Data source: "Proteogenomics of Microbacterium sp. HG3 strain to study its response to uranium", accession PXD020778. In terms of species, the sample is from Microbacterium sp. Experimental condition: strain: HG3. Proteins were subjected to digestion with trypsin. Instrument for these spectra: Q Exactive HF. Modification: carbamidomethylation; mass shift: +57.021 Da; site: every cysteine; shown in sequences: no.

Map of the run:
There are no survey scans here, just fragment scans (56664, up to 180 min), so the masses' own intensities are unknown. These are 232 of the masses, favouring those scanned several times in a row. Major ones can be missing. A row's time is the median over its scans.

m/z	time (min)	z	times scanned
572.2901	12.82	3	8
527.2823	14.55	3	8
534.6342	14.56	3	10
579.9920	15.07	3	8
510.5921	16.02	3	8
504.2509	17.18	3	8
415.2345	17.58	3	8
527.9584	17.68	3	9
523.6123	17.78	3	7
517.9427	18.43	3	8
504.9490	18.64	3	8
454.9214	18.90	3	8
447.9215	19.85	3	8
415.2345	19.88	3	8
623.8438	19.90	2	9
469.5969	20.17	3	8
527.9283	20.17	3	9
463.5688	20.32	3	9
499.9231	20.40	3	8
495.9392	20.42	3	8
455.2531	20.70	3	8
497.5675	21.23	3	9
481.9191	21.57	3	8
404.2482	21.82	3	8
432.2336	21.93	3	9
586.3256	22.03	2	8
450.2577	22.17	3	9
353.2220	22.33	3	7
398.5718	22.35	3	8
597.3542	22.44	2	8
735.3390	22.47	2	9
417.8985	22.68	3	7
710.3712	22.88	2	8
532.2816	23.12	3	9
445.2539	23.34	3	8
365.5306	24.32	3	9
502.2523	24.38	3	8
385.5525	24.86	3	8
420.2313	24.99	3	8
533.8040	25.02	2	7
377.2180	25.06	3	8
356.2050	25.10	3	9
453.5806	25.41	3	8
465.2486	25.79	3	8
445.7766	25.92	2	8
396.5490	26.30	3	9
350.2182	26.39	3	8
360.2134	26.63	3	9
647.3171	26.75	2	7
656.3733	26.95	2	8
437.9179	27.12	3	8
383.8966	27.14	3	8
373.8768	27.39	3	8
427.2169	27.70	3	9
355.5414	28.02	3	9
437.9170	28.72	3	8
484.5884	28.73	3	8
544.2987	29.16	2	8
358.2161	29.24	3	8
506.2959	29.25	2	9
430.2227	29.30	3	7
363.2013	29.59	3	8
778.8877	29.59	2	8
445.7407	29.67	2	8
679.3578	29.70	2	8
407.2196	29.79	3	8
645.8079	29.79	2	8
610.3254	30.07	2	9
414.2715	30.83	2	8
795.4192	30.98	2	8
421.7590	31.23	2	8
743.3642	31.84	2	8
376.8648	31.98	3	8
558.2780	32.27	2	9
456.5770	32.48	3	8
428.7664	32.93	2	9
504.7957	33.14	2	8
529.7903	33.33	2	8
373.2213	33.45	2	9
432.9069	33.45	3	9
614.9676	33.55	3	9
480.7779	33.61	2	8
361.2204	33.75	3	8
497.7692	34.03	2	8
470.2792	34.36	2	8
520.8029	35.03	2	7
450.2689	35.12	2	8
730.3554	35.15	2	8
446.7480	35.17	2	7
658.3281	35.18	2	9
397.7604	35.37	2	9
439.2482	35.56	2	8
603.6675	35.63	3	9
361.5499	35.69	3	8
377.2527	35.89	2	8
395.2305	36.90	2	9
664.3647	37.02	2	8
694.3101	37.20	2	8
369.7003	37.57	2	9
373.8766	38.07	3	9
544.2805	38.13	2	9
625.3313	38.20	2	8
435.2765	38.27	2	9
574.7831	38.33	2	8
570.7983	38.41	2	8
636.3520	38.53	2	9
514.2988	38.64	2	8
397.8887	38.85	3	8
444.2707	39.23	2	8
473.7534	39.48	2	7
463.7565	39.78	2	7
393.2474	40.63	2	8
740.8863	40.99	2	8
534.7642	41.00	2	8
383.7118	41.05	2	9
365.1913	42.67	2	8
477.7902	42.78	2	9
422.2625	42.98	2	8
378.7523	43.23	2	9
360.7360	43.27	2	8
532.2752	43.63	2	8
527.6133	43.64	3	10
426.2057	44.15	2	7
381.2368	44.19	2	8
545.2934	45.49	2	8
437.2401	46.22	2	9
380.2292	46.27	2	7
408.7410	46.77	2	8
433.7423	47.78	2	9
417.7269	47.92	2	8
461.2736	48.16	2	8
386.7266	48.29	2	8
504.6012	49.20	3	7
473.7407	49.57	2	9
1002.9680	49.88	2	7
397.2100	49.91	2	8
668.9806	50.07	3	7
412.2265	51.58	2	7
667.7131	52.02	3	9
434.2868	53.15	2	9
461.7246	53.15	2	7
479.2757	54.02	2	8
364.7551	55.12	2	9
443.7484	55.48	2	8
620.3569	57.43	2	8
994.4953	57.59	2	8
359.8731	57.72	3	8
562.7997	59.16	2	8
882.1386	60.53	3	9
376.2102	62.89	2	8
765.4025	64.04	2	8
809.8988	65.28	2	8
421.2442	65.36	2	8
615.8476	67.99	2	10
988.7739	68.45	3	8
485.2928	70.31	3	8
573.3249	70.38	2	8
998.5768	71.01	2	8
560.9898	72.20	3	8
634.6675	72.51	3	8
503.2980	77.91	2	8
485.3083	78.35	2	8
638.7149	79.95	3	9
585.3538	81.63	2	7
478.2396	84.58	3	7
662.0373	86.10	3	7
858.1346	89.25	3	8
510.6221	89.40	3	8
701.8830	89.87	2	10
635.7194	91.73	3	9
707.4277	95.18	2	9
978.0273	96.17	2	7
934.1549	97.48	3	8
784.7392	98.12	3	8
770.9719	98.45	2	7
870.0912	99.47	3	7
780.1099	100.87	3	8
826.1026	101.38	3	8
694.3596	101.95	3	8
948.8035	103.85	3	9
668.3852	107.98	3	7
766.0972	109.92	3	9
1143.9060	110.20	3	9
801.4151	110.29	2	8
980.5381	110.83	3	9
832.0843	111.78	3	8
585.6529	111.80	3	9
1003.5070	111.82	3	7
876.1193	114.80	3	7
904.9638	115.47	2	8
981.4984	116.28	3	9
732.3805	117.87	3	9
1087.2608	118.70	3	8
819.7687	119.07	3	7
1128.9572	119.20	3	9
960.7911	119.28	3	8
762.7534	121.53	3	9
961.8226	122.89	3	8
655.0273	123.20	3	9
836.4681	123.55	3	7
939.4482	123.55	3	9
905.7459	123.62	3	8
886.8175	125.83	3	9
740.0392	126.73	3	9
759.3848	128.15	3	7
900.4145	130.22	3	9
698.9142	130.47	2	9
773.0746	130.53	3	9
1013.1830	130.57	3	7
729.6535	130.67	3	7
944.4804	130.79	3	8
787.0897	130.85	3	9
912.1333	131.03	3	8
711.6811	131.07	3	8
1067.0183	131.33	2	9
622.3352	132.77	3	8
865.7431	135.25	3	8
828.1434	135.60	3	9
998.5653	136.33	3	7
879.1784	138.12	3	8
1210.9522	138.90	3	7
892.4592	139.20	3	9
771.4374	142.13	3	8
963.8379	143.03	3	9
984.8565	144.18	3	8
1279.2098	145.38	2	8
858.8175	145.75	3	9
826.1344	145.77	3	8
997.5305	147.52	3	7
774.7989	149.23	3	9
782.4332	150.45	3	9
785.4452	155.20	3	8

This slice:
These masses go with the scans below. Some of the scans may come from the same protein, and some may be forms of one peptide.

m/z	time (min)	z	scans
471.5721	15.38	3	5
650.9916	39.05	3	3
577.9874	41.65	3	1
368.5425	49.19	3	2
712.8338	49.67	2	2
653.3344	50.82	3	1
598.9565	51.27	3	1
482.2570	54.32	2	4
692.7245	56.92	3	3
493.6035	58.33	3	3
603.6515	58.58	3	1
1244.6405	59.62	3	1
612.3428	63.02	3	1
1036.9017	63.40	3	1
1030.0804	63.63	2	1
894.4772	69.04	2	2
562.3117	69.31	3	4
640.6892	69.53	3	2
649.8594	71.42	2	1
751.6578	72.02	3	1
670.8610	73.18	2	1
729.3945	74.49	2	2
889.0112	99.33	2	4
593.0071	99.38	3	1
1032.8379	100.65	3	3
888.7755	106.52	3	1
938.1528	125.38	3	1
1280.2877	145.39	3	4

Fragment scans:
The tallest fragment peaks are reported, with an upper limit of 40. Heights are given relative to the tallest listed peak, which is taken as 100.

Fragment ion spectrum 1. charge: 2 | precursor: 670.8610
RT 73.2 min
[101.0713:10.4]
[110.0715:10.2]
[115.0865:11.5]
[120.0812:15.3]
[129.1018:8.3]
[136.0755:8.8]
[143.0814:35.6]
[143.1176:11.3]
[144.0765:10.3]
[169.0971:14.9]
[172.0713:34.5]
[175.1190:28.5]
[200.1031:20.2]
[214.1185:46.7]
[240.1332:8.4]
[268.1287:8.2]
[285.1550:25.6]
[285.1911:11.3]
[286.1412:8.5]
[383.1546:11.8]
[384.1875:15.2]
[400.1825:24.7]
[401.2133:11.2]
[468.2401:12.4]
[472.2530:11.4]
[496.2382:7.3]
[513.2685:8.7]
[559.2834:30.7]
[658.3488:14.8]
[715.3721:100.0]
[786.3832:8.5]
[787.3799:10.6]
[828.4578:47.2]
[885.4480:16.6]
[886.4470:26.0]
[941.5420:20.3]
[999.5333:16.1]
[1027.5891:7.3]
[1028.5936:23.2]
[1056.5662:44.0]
Sequences that fit:
  NGLDLLGVSAPER: 99%
Protein: Arginine--tRNA ligase (argS, A0AAD3X4N5, Microbacterium maritypicum)
Interpreted peaks: 175.12 y1, 401.21 y3, 472.25 y4, 559.28 y5, 658.35 y6, 715.37 y7, 828.46 y8, 941.54 y9, 1056.57 y10, 172.07 b2, 285.16 b3, 400.18 b4, 513.27 b5, 384.19 y3-NH3, 268.13 b3-NH3, 383.15 b4-NH3, 496.24 b5-NH3, 144.08 a2, 169.10 int(AP), 286.14 int(GLD)

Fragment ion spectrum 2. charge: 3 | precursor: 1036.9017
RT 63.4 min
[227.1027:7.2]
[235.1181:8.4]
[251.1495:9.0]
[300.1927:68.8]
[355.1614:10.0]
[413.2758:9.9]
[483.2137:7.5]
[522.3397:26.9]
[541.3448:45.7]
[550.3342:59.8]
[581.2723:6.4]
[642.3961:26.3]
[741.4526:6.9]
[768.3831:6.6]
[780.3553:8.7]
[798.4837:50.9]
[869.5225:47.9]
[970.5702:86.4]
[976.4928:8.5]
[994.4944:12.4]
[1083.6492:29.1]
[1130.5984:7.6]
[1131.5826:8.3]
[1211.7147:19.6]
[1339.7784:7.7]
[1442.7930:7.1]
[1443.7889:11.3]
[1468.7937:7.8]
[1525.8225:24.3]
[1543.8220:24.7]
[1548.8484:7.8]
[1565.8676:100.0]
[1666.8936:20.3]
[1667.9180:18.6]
Sequences that fit:
  SLVIHPGSTTHAQLTPEQQLTAGVTPGLVR: 99%
Interpreted peaks: 541.34 y5, 642.40 y6, 741.45 y7, 798.48 y8, 869.52 y9, 970.57 y10, 1083.65 y11, 1211.71 y12, 1339.78 y13, 1468.79 y14, 1565.87 y15, 1666.89 y16, 300.19 b3, 413.28 b4, 550.33 b5, 1130.60 b11, 1442.79 b14, 1543.82 b15, 1548.85 y15-NH3, 1525.82 b15-H2O, 522.34 a5, 227.10 int(PE), 235.12 int(HP), 251.15 int(IH), 355.16 int(PEQ), 581.27 int(PGSTTH), 1443.79 b14 13C

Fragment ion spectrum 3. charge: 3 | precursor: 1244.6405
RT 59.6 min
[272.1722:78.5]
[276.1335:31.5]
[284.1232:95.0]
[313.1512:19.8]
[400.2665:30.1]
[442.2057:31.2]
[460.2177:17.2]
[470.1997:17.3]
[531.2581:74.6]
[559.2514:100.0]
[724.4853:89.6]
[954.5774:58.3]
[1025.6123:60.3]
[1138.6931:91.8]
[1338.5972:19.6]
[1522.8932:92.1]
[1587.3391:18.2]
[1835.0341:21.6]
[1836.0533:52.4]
Sequences that fit: unknown

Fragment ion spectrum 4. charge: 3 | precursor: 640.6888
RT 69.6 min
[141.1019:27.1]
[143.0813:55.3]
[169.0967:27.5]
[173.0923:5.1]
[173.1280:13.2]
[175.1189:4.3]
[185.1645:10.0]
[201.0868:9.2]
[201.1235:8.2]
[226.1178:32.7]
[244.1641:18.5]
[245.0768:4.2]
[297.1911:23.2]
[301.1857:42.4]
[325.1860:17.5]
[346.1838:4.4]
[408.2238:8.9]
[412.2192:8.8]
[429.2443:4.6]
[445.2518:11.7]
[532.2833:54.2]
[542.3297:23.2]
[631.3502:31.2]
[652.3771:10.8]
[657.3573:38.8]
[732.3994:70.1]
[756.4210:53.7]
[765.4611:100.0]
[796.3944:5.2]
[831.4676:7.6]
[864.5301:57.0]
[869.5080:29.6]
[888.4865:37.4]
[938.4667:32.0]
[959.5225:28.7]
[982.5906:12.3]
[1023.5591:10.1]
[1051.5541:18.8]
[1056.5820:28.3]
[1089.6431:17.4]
Sequences that fit:
  AAEDAGRPVAILVDLQGPK: 99%
Protein: Pyruvate kinase (pyk, A0AAD4A091, Microbacterium maritypicum)
Interpreted peaks: 244.16 y2, 301.19 y3, 429.24 y4, 542.33 y5, 657.36 y6, 756.42 y7, 869.51 y8, 982.59 y9, 143.08 b2, 938.47 b10, 1051.55 b11, 412.22 y4-NH3, 1023.56 a11
Likely co-fragmented peptide: IGRLPIDVPAGVTVSVNGR, 3+, precursor 640.70. Ions: 175.12 y1, 346.18 y3, 445.25 y4, 532.28 y5, 631.35 y6, 732.40 y7, 765.46 b7, 831.47 y8, 864.53 b8, 888.49 y9, 959.52 y10, 1056.58 y11, 1089.64 b11

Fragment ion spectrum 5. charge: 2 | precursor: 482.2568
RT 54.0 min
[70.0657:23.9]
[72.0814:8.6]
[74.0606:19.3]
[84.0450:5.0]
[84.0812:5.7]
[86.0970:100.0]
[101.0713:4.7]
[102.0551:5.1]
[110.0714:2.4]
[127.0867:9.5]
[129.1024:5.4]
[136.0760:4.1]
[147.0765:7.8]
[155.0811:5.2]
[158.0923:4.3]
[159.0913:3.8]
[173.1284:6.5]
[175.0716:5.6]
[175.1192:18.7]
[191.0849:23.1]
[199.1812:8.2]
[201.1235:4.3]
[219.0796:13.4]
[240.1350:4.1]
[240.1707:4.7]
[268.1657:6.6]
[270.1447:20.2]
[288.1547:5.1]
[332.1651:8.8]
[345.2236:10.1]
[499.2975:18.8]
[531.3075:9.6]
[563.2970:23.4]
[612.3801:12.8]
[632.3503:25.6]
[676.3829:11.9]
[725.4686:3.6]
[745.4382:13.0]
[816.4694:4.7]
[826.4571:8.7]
Sequences that fit:
  M[Oxidation]ALTWGIR: 99%
Protein: Pyruvate kinase (pyk, A0AAD4A091, Microbacterium maritypicum)
Interpreted peaks: 175.12 y1, 345.22 y3, 531.31 y4, 632.35 y5, 745.44 y6, 816.47 y7, 219.08 b2, 332.17 b3, 158.09 y1-NH3, 155.08 b2-CH4SO, 268.17 b3-CH4SO, 191.08 a2, 74.06 immonium T, 86.10 immonium L/I, 159.09 immonium W

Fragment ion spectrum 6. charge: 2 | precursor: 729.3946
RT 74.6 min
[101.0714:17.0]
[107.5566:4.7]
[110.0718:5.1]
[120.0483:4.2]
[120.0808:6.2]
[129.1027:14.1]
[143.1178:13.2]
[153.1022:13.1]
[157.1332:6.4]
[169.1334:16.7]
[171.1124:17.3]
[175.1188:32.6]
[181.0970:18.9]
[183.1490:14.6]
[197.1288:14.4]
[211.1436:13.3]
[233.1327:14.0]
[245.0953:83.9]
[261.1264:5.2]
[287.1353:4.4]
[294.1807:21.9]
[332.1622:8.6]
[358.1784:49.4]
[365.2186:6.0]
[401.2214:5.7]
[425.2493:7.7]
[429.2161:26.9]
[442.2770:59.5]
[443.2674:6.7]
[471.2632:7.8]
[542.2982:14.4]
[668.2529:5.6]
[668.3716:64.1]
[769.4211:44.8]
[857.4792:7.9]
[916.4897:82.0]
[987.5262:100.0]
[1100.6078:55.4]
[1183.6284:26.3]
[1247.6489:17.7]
Sequences that fit:
  IPM[Oxidation]IAFTPEPGIR: 75%
  IPM[Oxidation]LAFTPEPGIR: 25%
The I/L forms fit the peaks equally well.
Protein: Pyruvate kinase (pyk, A0AAD4A091, Microbacterium maritypicum)
Interpreted peaks for the first candidate: 175.12 y1, 442.28 y4, 668.37 y6, 769.42 y7, 916.49 y8, 987.53 y9, 1100.61 y10, 1247.65 y11, 211.14 b2, 358.18 b3, 471.26 b4, 542.30 b5, 425.25 y4-NH3, 294.18 b3-CH4SO, 183.15 a2, 443.27 a4, 143.12 int(GI-CO), 171.11 int(GI), 233.13 int(M[Oxidation]I-CO), 245.10 int(PM[Oxidation]), 261.13 int(M[Oxidation]I), 332.16 int(M[Oxidation]IA), 429.22 int(PM[Oxidation]IA), 120.08 immonium F

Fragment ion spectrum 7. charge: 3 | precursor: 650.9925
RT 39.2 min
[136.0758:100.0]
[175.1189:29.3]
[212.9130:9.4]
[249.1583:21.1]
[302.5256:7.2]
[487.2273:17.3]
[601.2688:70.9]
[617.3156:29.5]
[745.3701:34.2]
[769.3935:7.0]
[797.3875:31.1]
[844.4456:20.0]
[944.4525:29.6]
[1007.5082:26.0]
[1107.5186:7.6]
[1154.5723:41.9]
Sequences that fit:
  RTNDNPVFYVQYAHAR: 99%
Protein: Arginine--tRNA ligase (argS, A0AAD3X4N5, Microbacterium maritypicum)
Interpreted peaks: 175.12 y1, 617.32 y5, 745.37 y6, 844.45 y7, 1007.51 y8, 1154.57 y9, 487.23 b4, 601.27 b5, 797.39 b7, 944.45 b8, 1107.52 b9, 769.39 a7, 136.08 immonium Y

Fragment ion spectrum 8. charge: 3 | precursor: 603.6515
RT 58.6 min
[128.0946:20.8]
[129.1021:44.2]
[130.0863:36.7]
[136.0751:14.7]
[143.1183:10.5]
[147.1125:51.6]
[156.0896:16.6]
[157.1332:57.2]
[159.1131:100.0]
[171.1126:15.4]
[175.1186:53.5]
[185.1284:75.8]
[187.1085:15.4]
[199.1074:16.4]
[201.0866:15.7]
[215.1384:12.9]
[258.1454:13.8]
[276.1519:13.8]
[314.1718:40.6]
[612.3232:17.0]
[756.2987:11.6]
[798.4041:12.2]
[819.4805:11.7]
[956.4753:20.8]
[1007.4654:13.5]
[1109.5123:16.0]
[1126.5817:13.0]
Sequences that fit:
  LAEIQQAVSAWHATQR: 90%
Protein: Uncharacterized protein (F6W70_15285, A0AAD3X225, Microbacterium maritypicum)
Interpreted peaks: 175.12 y1, 612.32 y5, 798.40 y6, 956.48 y8, 1126.58 y10, 185.13 b2, 314.17 b3, 157.13 a2, 258.15 int(AVS)

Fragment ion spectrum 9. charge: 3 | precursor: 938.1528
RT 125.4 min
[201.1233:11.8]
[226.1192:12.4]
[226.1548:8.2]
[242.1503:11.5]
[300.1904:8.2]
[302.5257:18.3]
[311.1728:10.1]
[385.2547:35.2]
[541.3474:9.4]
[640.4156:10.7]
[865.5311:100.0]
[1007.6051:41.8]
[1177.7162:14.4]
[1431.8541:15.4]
Sequences that fit:
  SLVADMFETMDAAPGVGLAAPQVGVPLR: 90%
Interpreted peaks: 385.25 y3, 541.35 y5, 640.42 y6, 865.53 y8, 1007.61 y10, 1177.72 y12, 201.12 b2, 300.19 b3, 226.12 int(PQ), 242.15 int(GLA), 311.17 int(PGVG)

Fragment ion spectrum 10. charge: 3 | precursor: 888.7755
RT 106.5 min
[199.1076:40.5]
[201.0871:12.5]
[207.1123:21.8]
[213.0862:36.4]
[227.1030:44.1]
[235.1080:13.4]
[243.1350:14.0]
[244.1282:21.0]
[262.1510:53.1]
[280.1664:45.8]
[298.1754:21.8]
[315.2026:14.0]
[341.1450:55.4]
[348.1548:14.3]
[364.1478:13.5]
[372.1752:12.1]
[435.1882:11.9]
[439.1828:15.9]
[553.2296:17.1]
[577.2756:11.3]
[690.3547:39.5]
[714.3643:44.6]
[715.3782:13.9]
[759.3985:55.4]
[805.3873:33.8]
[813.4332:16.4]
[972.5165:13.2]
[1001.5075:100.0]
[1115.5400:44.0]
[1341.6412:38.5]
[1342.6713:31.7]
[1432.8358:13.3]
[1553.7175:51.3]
Sequences that fit:
  VSGVLEEVPTVPDPENPVDLWESR at M+1: 90%
Interpreted peaks: 262.15 y2, 577.28 y4, 690.35 y5, 805.39 y6, 1001.51 y8, 1115.54 y9, 1341.64 y11, 1553.72 y13, 244.13 b3, 714.36 b7, 813.43 b8, 199.11 int(PT), 213.09 int(PD), 227.10 int(PE), 243.14 int(LE), 280.17 int(VPT-H2O), 298.18 int(VPT), 341.15 int(PEN), 372.18 int(LEE), 439.18 int(PDPE)

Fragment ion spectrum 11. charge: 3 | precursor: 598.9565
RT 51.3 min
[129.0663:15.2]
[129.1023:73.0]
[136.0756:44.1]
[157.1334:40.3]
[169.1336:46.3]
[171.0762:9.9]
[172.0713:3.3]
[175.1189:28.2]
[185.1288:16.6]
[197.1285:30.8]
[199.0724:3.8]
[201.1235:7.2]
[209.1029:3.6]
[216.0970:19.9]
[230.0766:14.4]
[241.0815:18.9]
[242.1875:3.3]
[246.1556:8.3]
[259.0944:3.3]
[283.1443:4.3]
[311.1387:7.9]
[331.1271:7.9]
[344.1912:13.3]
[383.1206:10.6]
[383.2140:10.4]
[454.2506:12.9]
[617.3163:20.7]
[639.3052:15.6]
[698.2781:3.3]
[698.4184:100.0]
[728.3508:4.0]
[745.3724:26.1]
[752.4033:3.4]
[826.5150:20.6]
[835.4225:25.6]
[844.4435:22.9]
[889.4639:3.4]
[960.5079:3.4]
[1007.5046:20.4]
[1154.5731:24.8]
Against scan 7, this peptide measures about 156.11 Da lighter. Recurring here: scan 7's y1, y5, y6, y7, y8 and y9. Moved by the same mass: scan 7's b4 to 331.13 (b3 here).
Sequences that fit:
  TNDNPVFYVQYAHAR: 99%
Protein: Arginine--tRNA ligase (argS, A0AAD3X4N5, Microbacterium maritypicum)
Interpreted peaks: 175.12 y1, 246.16 y2, 383.21 y3, 454.25 y4, 617.32 y5, 745.37 y6, 844.44 y7, 1007.50 y8, 1154.57 y9, 216.10 b2, 331.13 b3, 728.35 y6-NH3, 199.07 b2-NH3, 136.08 immonium Y

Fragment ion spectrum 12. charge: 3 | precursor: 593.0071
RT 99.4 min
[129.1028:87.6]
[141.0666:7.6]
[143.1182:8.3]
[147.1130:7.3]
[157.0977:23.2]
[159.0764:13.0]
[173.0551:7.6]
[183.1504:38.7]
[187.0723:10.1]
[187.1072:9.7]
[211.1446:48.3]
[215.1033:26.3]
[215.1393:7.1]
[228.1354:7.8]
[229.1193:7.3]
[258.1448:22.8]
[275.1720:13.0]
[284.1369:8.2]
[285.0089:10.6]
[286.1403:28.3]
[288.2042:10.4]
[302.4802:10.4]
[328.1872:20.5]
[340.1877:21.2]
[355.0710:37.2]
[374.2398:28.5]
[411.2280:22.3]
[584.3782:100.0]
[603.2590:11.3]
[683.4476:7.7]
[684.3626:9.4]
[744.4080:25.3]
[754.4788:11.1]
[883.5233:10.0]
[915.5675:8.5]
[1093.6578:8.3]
Sequences that fit:
  GDLGVELPLEAVPIVQK: 99%
Protein: Pyruvate kinase (pyk, A0AAD4A091, Microbacterium maritypicum)
Interpreted peaks: 147.11 y1, 275.17 y2, 374.24 y3, 584.38 y5, 683.45 y6, 754.48 y7, 883.52 y8, 1093.66 y10, 173.06 b2, 286.14 b3, 684.36 b7, 129.10 y1-H2O, 258.14 a3, 340.19 int(ELP)

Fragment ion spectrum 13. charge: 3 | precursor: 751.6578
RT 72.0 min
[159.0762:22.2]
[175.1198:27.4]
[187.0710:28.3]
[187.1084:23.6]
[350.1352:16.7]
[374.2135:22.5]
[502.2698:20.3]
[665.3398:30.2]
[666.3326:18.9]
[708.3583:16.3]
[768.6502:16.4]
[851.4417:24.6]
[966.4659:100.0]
Sequences that fit:
  DAYSFDSSDEGLDVSYQAQR: 90%
Interpreted peaks: 175.12 y1, 374.21 y3, 502.27 y4, 665.34 y5, 851.44 y7, 966.47 y8, 187.07 b2, 350.14 b3, 159.08 a2, 187.11 int(VS)

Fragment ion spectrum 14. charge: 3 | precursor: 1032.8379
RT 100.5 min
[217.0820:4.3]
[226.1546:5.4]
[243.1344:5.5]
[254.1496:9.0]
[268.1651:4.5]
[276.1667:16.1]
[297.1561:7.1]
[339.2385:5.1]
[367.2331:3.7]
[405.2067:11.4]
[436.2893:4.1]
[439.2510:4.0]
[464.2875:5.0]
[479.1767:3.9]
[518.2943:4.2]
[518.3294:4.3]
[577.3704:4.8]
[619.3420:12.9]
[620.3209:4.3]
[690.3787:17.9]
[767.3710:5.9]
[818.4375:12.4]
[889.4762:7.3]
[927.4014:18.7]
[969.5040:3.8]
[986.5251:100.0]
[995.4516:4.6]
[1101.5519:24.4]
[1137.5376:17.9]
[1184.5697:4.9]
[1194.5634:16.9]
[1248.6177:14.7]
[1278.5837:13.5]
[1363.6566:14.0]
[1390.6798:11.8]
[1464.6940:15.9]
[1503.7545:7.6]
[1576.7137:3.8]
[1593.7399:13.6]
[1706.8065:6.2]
Sequences that fit:
  AKGFDTFCPLGPVIETDFDPAQATIETR: 99%
Interpreted peaks: 276.17 y2, 405.21 y3, 518.29 y4, 619.34 y5, 690.38 y6, 818.44 y7, 889.48 y8, 986.53 y9, 1101.55 y10, 1248.62 y11, 1363.66 y12, 1464.69 y13, 1593.74 y14, 1706.81 y15, 767.37 b7, 927.40 b8, 1137.54 b10, 1194.56 b11, 1390.68 b13, 1503.75 b14, 969.50 y9-NH3, 1576.71 y14-NH3, 217.08 int(DT), 243.13 int(IE), 254.15 int(GPV), 268.17 int(PLG), 297.16 int(PAQ), 367.23 int(LGPV), 439.25 int(PVIE), 464.29 int(PLGPV), 479.18 int(TDFD), 577.37 int(PLGPVI)

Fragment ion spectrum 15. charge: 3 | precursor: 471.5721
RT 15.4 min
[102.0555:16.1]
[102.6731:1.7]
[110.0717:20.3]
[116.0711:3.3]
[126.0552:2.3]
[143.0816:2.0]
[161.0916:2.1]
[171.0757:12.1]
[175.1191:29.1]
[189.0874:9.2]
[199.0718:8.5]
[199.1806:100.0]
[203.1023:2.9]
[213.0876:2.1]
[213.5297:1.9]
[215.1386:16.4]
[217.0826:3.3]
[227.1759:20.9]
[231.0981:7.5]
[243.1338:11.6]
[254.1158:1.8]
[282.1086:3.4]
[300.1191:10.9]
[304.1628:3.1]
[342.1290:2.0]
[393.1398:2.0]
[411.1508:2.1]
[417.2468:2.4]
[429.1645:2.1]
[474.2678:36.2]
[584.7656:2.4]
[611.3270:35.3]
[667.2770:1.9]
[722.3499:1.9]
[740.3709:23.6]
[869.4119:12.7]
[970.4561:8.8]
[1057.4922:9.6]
Sequences that fit:
  IIESTEEHGLER: 99%
Protein: Pyruvate kinase (pyk, A0AAD4A091, Microbacterium maritypicum)
Interpreted peaks: 175.12 y1, 304.16 y2, 417.25 y3, 474.27 y4, 611.33 y5, 740.37 y6, 869.41 y7, 970.46 y8, 1057.49 y9, 227.18 b2, 584.77 y10-H2O^2, 199.18 a2, 161.09 int(ST-CO), 171.08 int(ST-H2O), 189.09 int(ST), 199.07 int(ES-H2O), 203.10 int(TE-CO), 213.09 int(TE-H2O), 215.14 int(IE-CO), 217.08 int(ES), 231.10 int(TE), 243.13 int(IE), 102.06 immonium E, 110.07 immonium H

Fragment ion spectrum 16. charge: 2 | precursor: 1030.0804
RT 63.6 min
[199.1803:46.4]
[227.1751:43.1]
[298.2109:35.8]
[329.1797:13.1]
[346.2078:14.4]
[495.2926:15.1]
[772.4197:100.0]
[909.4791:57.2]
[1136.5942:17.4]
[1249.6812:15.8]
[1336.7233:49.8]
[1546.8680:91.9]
Sequences that fit:
  LLAAGSPLSIQVHPTIDQAK: 90%
Interpreted peaks: 346.21 y3, 772.42 y7, 909.48 y8, 1136.59 y10, 1249.68 y11, 1336.72 y12, 1546.87 y14, 227.18 b2, 298.21 b3, 329.18 y3-NH3, 495.29 b6-H2O, 199.18 a2

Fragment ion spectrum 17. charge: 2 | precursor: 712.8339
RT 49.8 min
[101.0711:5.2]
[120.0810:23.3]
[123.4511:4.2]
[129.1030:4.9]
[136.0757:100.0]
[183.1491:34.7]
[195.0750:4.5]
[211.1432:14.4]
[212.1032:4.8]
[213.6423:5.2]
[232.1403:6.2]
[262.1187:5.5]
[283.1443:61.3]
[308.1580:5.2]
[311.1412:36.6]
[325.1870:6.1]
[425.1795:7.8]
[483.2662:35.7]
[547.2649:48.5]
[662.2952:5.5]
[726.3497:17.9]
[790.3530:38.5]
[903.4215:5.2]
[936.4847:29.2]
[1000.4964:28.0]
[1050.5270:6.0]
Sequences that fit:
  YFNPIGADPQM[Oxidation]R: 99%
Interpreted peaks: 547.26 y4, 662.30 y5, 790.35 y7, 903.42 y8, 1000.50 y9, 311.14 b2, 425.18 b3, 483.27 y4-CH4SO, 726.35 y7-CH4SO, 283.14 a2, 183.15 int(PI-CO), 211.14 int(PI), 212.10 int(NP), 262.12 int(FN), 325.19 int(NPI), 101.07 immonium Q, 120.08 immonium F, 136.08 immonium Y

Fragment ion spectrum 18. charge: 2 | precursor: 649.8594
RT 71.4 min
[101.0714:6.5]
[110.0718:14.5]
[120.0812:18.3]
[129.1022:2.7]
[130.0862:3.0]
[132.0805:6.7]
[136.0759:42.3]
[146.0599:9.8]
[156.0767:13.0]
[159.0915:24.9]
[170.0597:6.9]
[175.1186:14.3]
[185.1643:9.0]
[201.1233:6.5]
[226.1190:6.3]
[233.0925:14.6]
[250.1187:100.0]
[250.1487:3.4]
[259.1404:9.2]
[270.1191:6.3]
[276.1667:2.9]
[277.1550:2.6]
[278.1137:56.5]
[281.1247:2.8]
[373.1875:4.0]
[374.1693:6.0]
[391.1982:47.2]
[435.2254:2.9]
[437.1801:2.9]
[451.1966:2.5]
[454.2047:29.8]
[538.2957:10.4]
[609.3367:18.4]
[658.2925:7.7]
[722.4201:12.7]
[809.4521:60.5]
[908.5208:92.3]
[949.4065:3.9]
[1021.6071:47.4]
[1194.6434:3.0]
Sequences that fit:
  NYIVSIAYVTR: 99%
Protein: Hypothetical MoxR-like ATPase (MLI01_00740, A0A4Y4B2X2, Microbacterium maritypicum)
Interpreted peaks: 175.12 y1, 276.17 y2, 538.30 y4, 609.34 y5, 722.42 y6, 809.45 y7, 908.52 y8, 1021.61 y9, 278.11 b2, 391.20 b3, 259.14 y2-NH3, 373.19 b3-H2O, 374.17 b3-NH3, 250.12 a2, 201.12 int(SI), 277.16 int(YI), 435.23 int(SIAY), 136.08 immonium Y

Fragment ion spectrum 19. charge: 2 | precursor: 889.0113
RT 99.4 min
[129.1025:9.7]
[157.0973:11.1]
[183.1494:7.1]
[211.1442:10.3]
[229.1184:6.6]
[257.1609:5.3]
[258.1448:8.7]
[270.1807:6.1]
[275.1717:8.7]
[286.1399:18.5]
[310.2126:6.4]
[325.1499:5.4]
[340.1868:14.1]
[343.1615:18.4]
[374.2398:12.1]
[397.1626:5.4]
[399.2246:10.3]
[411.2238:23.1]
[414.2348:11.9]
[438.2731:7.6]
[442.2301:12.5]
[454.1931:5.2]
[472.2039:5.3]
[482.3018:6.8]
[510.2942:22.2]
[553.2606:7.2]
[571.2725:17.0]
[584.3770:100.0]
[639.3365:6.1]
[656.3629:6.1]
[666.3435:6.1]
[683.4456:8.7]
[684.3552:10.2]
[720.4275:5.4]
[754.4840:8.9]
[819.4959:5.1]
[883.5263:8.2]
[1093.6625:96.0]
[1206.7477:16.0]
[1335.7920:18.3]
Same neutral mass as scan 12, in a different charge state and at about the same time. The peaks in common include scan 12's b7, y2, y3, y5, y6, y7, y8 and y10.
Sequences that fit:
  GDLGVELPLEAVPIVQK: 99%
Protein: Pyruvate kinase (pyk, A0AAD4A091, Microbacterium maritypicum)
Interpreted peaks: 275.17 y2, 374.24 y3, 584.38 y5, 683.45 y6, 754.48 y7, 883.53 y8, 1093.66 y10, 1206.75 y11, 1335.79 y12, 286.14 b3, 343.16 b4, 442.23 b5, 571.27 b6, 684.36 b7, 129.10 y1-H2O, 257.16 y2-H2O, 325.15 b4-H2O, 553.26 b6-H2O, 666.34 b7-H2O, 258.14 a3, 414.23 a5, 656.36 a7, 157.10 int(GV), 183.15 int(LP-CO), 211.14 int(LP), 229.12 int(DL), 270.18 int(LGV), 310.21 int(VPI), 340.19 int(ELP), 399.22 int(LGVE), 411.22 int(PLEA), 438.27 int(PIVQ), 510.29 int(PLEAV)

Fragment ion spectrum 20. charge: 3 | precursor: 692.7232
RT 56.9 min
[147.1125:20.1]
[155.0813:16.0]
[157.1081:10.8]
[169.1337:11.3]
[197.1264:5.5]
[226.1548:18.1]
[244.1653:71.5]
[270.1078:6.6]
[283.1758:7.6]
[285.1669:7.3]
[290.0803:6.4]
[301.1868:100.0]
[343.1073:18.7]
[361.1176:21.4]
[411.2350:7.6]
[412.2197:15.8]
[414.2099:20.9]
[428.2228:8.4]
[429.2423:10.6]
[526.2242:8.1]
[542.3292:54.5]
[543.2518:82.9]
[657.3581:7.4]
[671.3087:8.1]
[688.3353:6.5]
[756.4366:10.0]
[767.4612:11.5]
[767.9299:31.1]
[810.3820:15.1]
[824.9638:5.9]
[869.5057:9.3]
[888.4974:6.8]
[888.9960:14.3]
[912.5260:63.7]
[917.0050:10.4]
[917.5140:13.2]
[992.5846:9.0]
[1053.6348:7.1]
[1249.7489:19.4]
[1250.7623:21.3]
Compared with scan 4, this peptide measures about 156.10 Da heavier. Recurring here: scan 4's y2, y3, y4, y5, y6, y7 and y8.
Sequences that fit:
  RAAEDAGRPVAILVDLQGPK: 99%
Protein: Pyruvate kinase (pyk, A0AAD4A091, Microbacterium maritypicum)
Interpreted peaks: 147.11 y1, 244.17 y2, 301.19 y3, 429.24 y4, 542.33 y5, 657.36 y6, 756.44 y7, 869.51 y8, 1053.63 y10, 1249.75 y12, 767.46 y15^2, 824.96 y16^2, 428.22 b4, 543.25 b5, 671.31 b7, 414.21 b8^2, 767.93 b15^2, 888.50 b17^2, 917.01 b18^2, 226.15 y2-H2O, 283.18 y3-H2O, 411.24 y4-H2O, 412.22 y4-NH3, 526.22 b5-NH3, 810.38 b8-NH3, 155.08 int(GP), 169.13 int(PV-CO), 197.13 int(PV), 285.17 int(AGR), 889.00 b17^2 13C, 917.51 b18^2 13C, 1250.76 y12 13C

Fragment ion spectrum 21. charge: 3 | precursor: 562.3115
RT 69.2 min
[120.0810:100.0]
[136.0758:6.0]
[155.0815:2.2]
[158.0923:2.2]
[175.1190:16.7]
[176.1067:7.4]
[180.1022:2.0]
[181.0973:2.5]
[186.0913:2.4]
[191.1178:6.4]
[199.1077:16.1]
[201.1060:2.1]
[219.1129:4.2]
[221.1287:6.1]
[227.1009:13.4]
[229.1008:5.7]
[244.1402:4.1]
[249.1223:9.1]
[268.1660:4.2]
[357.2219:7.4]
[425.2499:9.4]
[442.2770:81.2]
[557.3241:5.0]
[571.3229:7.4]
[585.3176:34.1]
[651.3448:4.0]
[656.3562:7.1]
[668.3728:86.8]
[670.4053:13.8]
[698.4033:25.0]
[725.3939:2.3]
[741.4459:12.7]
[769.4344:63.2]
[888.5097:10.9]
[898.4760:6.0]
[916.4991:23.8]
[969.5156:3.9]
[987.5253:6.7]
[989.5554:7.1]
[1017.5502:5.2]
Sequences that fit:
  SRIPMIAFTPEPGIR: 99%
Protein: Pyruvate kinase (pyk, A0AAD4A091, Microbacterium maritypicum)
Interpreted peaks: 175.12 y1, 442.28 y4, 571.32 y5, 668.37 y6, 987.53 y9, 244.14 b2, 357.22 b3, 585.32 b5, 698.40 b6, 769.43 b7, 916.50 b8, 1017.55 b9, 158.09 y1-NH3, 425.25 y4-NH3, 651.34 y6-NH3, 898.48 y8-H2O, 969.52 y9-H2O, 557.32 a5, 670.41 a6, 741.45 a7, 888.51 a8, 989.56 a9, 155.08 int(PG), 181.10 int(TP-H2O), 191.12 int(AF-CO), 199.11 int(TP), 201.11 int(PM-CO), 219.11 int(AF), 221.13 int(FT-CO), 227.10 int(PE), 229.10 int(PM), 249.12 int(FT), 268.17 int(PGI), 120.08 immonium F

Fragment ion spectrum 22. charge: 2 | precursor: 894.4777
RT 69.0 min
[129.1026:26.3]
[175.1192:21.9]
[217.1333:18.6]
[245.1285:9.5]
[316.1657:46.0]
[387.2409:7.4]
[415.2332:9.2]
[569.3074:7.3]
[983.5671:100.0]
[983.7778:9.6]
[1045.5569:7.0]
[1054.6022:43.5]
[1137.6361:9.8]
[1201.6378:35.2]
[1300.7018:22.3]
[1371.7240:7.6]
Sequences that fit:
  ATPFAVM[Oxidation]APAQVAGSVVR: 90%
Interpreted peaks: 175.12 y1, 983.57 y10, 1054.60 y11, 1201.64 y12, 1300.70 y13, 1137.64 y12-CH4SO, 569.31 b6-H2O, 217.13 int(PF-CO), 245.13 int(PF), 316.17 int(PFA), 415.23 int(PFAV)

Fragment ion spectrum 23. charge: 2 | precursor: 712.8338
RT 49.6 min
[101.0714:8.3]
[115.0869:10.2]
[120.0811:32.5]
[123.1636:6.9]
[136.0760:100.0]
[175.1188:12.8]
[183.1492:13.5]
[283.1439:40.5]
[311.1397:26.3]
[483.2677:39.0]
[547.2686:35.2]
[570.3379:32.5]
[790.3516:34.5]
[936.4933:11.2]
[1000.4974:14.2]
Same precursor as scan 17 and at about the same time. Shared peaks include that scan's b2, y4, y7 and y9.
Sequences that fit:
  YFNPIGADPQM[Oxidation]R: 90%
Interpreted peaks: 175.12 y1, 547.27 y4, 790.35 y7, 1000.50 y9, 311.14 b2, 483.27 y4-CH4SO, 936.49 y9-CH4SO, 283.14 a2, 101.07 immonium Q, 120.08 immonium F, 136.08 immonium Y

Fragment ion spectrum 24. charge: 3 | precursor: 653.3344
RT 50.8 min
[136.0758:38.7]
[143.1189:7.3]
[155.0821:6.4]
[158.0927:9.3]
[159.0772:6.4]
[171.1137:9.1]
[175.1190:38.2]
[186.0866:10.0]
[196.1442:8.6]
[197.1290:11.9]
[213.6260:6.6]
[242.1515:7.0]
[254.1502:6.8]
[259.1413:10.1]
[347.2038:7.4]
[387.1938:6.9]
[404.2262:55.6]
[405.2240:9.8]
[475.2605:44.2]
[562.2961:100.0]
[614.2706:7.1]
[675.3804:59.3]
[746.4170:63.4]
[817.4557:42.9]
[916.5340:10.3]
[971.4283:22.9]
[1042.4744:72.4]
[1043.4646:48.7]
Sequences that fit:
  ANAYGHGAASAAVAALSAGATR: 99%
Interpreted peaks: 175.12 y1, 347.20 y3, 404.23 y4, 475.26 y5, 562.30 y6, 675.38 y7, 746.42 y8, 817.46 y9, 186.09 b2, 614.27 b6, 971.43 b11, 1042.47 b12, 259.14 y2-NH3, 158.09 a2, 143.12 int(AV-CO), 159.08 int(AS), 171.11 int(AV), 242.15 int(AAV), 136.08 immonium Y

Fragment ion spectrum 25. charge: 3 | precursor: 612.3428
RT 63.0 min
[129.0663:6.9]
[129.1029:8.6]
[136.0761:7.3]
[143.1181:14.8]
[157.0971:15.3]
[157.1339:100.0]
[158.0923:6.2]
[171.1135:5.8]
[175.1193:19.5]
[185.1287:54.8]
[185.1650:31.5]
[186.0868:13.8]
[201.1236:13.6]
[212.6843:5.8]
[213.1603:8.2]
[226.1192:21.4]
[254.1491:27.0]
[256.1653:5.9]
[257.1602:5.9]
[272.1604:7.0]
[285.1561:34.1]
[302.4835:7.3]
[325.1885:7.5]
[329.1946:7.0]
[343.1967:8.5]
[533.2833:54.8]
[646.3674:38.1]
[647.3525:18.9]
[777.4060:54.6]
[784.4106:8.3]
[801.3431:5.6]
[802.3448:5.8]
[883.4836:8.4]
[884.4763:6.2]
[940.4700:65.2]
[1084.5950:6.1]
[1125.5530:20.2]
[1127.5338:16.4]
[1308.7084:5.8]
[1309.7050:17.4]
Sequences that fit:
  AIASLAPQTVVHPVFER: 99%
Interpreted peaks: 175.12 y1, 226.12 y3^2, 647.35 y5, 784.41 y6, 883.48 y7, 1308.71 y11, 185.13 b2, 256.17 b3, 343.20 b4, 158.09 y1-NH3, 325.19 b4-H2O, 157.13 a2, 254.15 int(IAS-H2O), 272.16 int(IAS)

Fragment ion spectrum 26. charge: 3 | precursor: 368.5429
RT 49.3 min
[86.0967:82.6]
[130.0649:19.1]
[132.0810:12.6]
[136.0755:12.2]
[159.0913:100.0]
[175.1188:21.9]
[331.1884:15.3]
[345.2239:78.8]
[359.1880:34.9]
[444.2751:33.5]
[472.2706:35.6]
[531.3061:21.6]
Against scan 5, the neutral mass is about 140.11 Da heavier. The peaks in common include scan 5's y1, y3 and y4. Shifted by that mass: that scan's b2 to 359.19 (b3 here), b3 to 472.27 (b4 here).
Sequences that fit:
  RMALTWGIR: 99%
Protein: Pyruvate kinase (pyk, A0AAD4A091, Microbacterium maritypicum)
Interpreted peaks: 175.12 y1, 345.22 y3, 531.31 y4, 359.19 b3, 472.27 b4, 331.19 a3, 444.28 a4, 86.10 immonium L/I, 159.09 immonium W

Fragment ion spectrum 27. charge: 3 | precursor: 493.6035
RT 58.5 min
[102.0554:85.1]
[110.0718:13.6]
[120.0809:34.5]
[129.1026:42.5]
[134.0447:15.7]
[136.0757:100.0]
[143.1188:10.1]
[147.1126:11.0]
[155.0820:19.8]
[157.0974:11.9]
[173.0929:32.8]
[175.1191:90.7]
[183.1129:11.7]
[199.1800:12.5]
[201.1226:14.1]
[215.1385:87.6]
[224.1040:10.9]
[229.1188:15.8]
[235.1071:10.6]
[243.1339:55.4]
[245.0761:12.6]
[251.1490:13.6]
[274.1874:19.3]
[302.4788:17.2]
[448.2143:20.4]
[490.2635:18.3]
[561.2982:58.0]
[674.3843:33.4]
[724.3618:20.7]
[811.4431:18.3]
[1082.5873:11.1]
Sequences that fit:
  LEGPSALHLLGTDR: 99%
Protein: ABC transporter permease (NMQ05_18035, A0ACD4B5T7, Microbacterium maritypicum)
Interpreted peaks: 175.12 y1, 448.21 y4, 561.30 y5, 674.38 y6, 811.44 y7, 1082.59 y10, 243.13 b2, 215.14 a2, 155.08 int(GP), 251.15 int(LH), 102.06 immonium E, 110.07 immonium H

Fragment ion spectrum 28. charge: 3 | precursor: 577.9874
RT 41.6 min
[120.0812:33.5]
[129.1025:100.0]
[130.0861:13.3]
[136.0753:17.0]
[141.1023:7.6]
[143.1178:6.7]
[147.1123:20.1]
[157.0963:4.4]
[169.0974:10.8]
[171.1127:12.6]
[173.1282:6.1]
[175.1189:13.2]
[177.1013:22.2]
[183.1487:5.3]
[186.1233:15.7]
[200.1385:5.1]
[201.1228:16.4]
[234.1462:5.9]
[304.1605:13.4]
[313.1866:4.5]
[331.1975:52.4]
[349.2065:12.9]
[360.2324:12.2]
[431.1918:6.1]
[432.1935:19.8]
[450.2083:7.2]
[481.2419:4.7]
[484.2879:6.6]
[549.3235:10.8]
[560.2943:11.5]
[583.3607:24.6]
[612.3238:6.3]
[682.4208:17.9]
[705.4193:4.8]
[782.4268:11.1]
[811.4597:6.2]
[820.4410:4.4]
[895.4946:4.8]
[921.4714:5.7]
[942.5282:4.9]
Sequences that fit:
  VRVEVVETDGVTVTTK: 98%
Protein: Pyruvate kinase (pyk, A0AAD4A091, Microbacterium maritypicum)
Interpreted peaks: 147.11 y1, 349.21 y3, 549.32 y5, 705.42 y7, 820.44 y8, 921.47 y9, 484.29 b4, 583.36 b5, 682.42 b6, 811.46 b7, 129.10 y1-H2O, 130.09 y1-NH3, 331.20 y3-H2O, 895.49 b8-NH3

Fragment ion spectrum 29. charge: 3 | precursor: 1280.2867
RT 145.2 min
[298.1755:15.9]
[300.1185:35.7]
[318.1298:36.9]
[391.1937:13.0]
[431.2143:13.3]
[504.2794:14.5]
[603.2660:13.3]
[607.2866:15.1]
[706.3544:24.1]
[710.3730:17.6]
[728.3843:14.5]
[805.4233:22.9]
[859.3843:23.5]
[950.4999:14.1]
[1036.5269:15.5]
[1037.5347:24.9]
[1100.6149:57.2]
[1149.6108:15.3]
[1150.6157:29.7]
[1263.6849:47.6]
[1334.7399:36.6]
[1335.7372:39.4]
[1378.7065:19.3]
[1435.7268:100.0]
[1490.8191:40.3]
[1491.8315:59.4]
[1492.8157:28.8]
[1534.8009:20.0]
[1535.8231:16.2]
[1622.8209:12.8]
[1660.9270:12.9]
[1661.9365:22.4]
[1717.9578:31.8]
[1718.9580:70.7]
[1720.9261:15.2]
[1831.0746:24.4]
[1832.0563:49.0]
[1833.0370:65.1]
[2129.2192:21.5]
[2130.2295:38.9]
Sequences that fit:
  AETSDVANAVLDGADAVMLSGETSVGDYPVVVVETMAR: 90%
Protein: Pyruvate kinase (pyk, A0AAD4A091, Microbacterium maritypicum)
Interpreted peaks: 607.29 y5, 706.35 y6, 805.42 y7, 1100.61 y10, 1263.68 y11, 1378.71 y12, 1435.73 y13, 1534.80 y14, 603.27 b6, 859.38 b9
Likely co-fragmented peptide: STELPTVLGGLGVAILSTSSGLLTDR, 2+, precursor 1279.21. Ions: 318.13 b3, 391.19 y3, 431.21 b4, 504.28 y4, 728.38 b7, 1036.53 y10, 1149.61 y11

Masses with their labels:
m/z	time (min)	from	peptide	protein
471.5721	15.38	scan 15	IIESTEEHGLER	pyk
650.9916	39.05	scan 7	RTNDNPVFYVQYAHAR	argS
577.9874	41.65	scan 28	VRVEVVETDGVTVTTK	pyk
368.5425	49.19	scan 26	RMALTWGIR	pyk
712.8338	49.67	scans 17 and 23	YFNPIGADPQM[Oxidation]R	-
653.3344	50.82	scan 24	ANAYGHGAASAAVAALSAGATR	-
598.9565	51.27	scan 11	TNDNPVFYVQYAHAR	argS
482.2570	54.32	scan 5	M[Oxidation]ALTWGIR	pyk
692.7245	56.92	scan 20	RAAEDAGRPVAILVDLQGPK	pyk
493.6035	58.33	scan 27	LEGPSALHLLGTDR	ABC transporter permease (A0ACD4B5T7)
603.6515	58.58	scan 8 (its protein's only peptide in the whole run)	LAEIQQAVSAWHATQR	Uncharacterized protein (A0AAD3X225) (rests on one peptide)
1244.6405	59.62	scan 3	no label	-
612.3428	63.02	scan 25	AIASLAPQTVVHPVFER	-
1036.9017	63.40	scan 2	SLVIHPGSTTHAQLTPEQQLTAGVTPGLVR	-
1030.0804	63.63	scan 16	LLAAGSPLSIQVHPTIDQAK	-
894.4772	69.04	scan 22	ATPFAVM[Oxidation]APAQVAGSVVR	-
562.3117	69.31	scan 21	SRIPMIAFTPEPGIR	pyk
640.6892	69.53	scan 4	AAEDAGRPVAILVDLQGPK	pyk
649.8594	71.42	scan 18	NYIVSIAYVTR	Hypothetical MoxR-like ATPase (A0A4Y4B2X2)
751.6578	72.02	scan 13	DAYSFDSSDEGLDVSYQAQR	-
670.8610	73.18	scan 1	NGLDLLGVSAPER	argS
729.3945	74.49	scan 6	IPM[Oxidation]IAFTPEPGIR (I or L uncertain)	pyk
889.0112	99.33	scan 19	GDLGVELPLEAVPIVQK	pyk
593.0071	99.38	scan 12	GDLGVELPLEAVPIVQK	pyk
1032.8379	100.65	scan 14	AKGFDTFCPLGPVIETDFDPAQATIETR	-
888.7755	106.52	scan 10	VSGVLEEVPTVPDPENPVDLWESR at M+1	-
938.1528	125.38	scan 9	SLVADMFETMDAAPGVGLAAPQVGVPLR	-
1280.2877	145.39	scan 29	AETSDVANAVLDGADAVMLSGETSVGDYPVVVVETMAR	pyk

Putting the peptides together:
- Scans 1, 7 and 11: 3 peptides of Arginine--tRNA ligase (argS, A0AAD3X4N5, Microbacterium maritypicum). These scans cover residues 424-439 and 541-553 of its 554 residues.
- Scans 4, 5, 6, 12, 15, 19, 20, 21, 26, 28 and 29: 10 peptides of Pyruvate kinase (pyk, A0AAD4A091, Microbacterium maritypicum). These scans cover residues 52-71, 128-143, 242-258, 290-339, 388-402 and 404-412 of its 482 residues.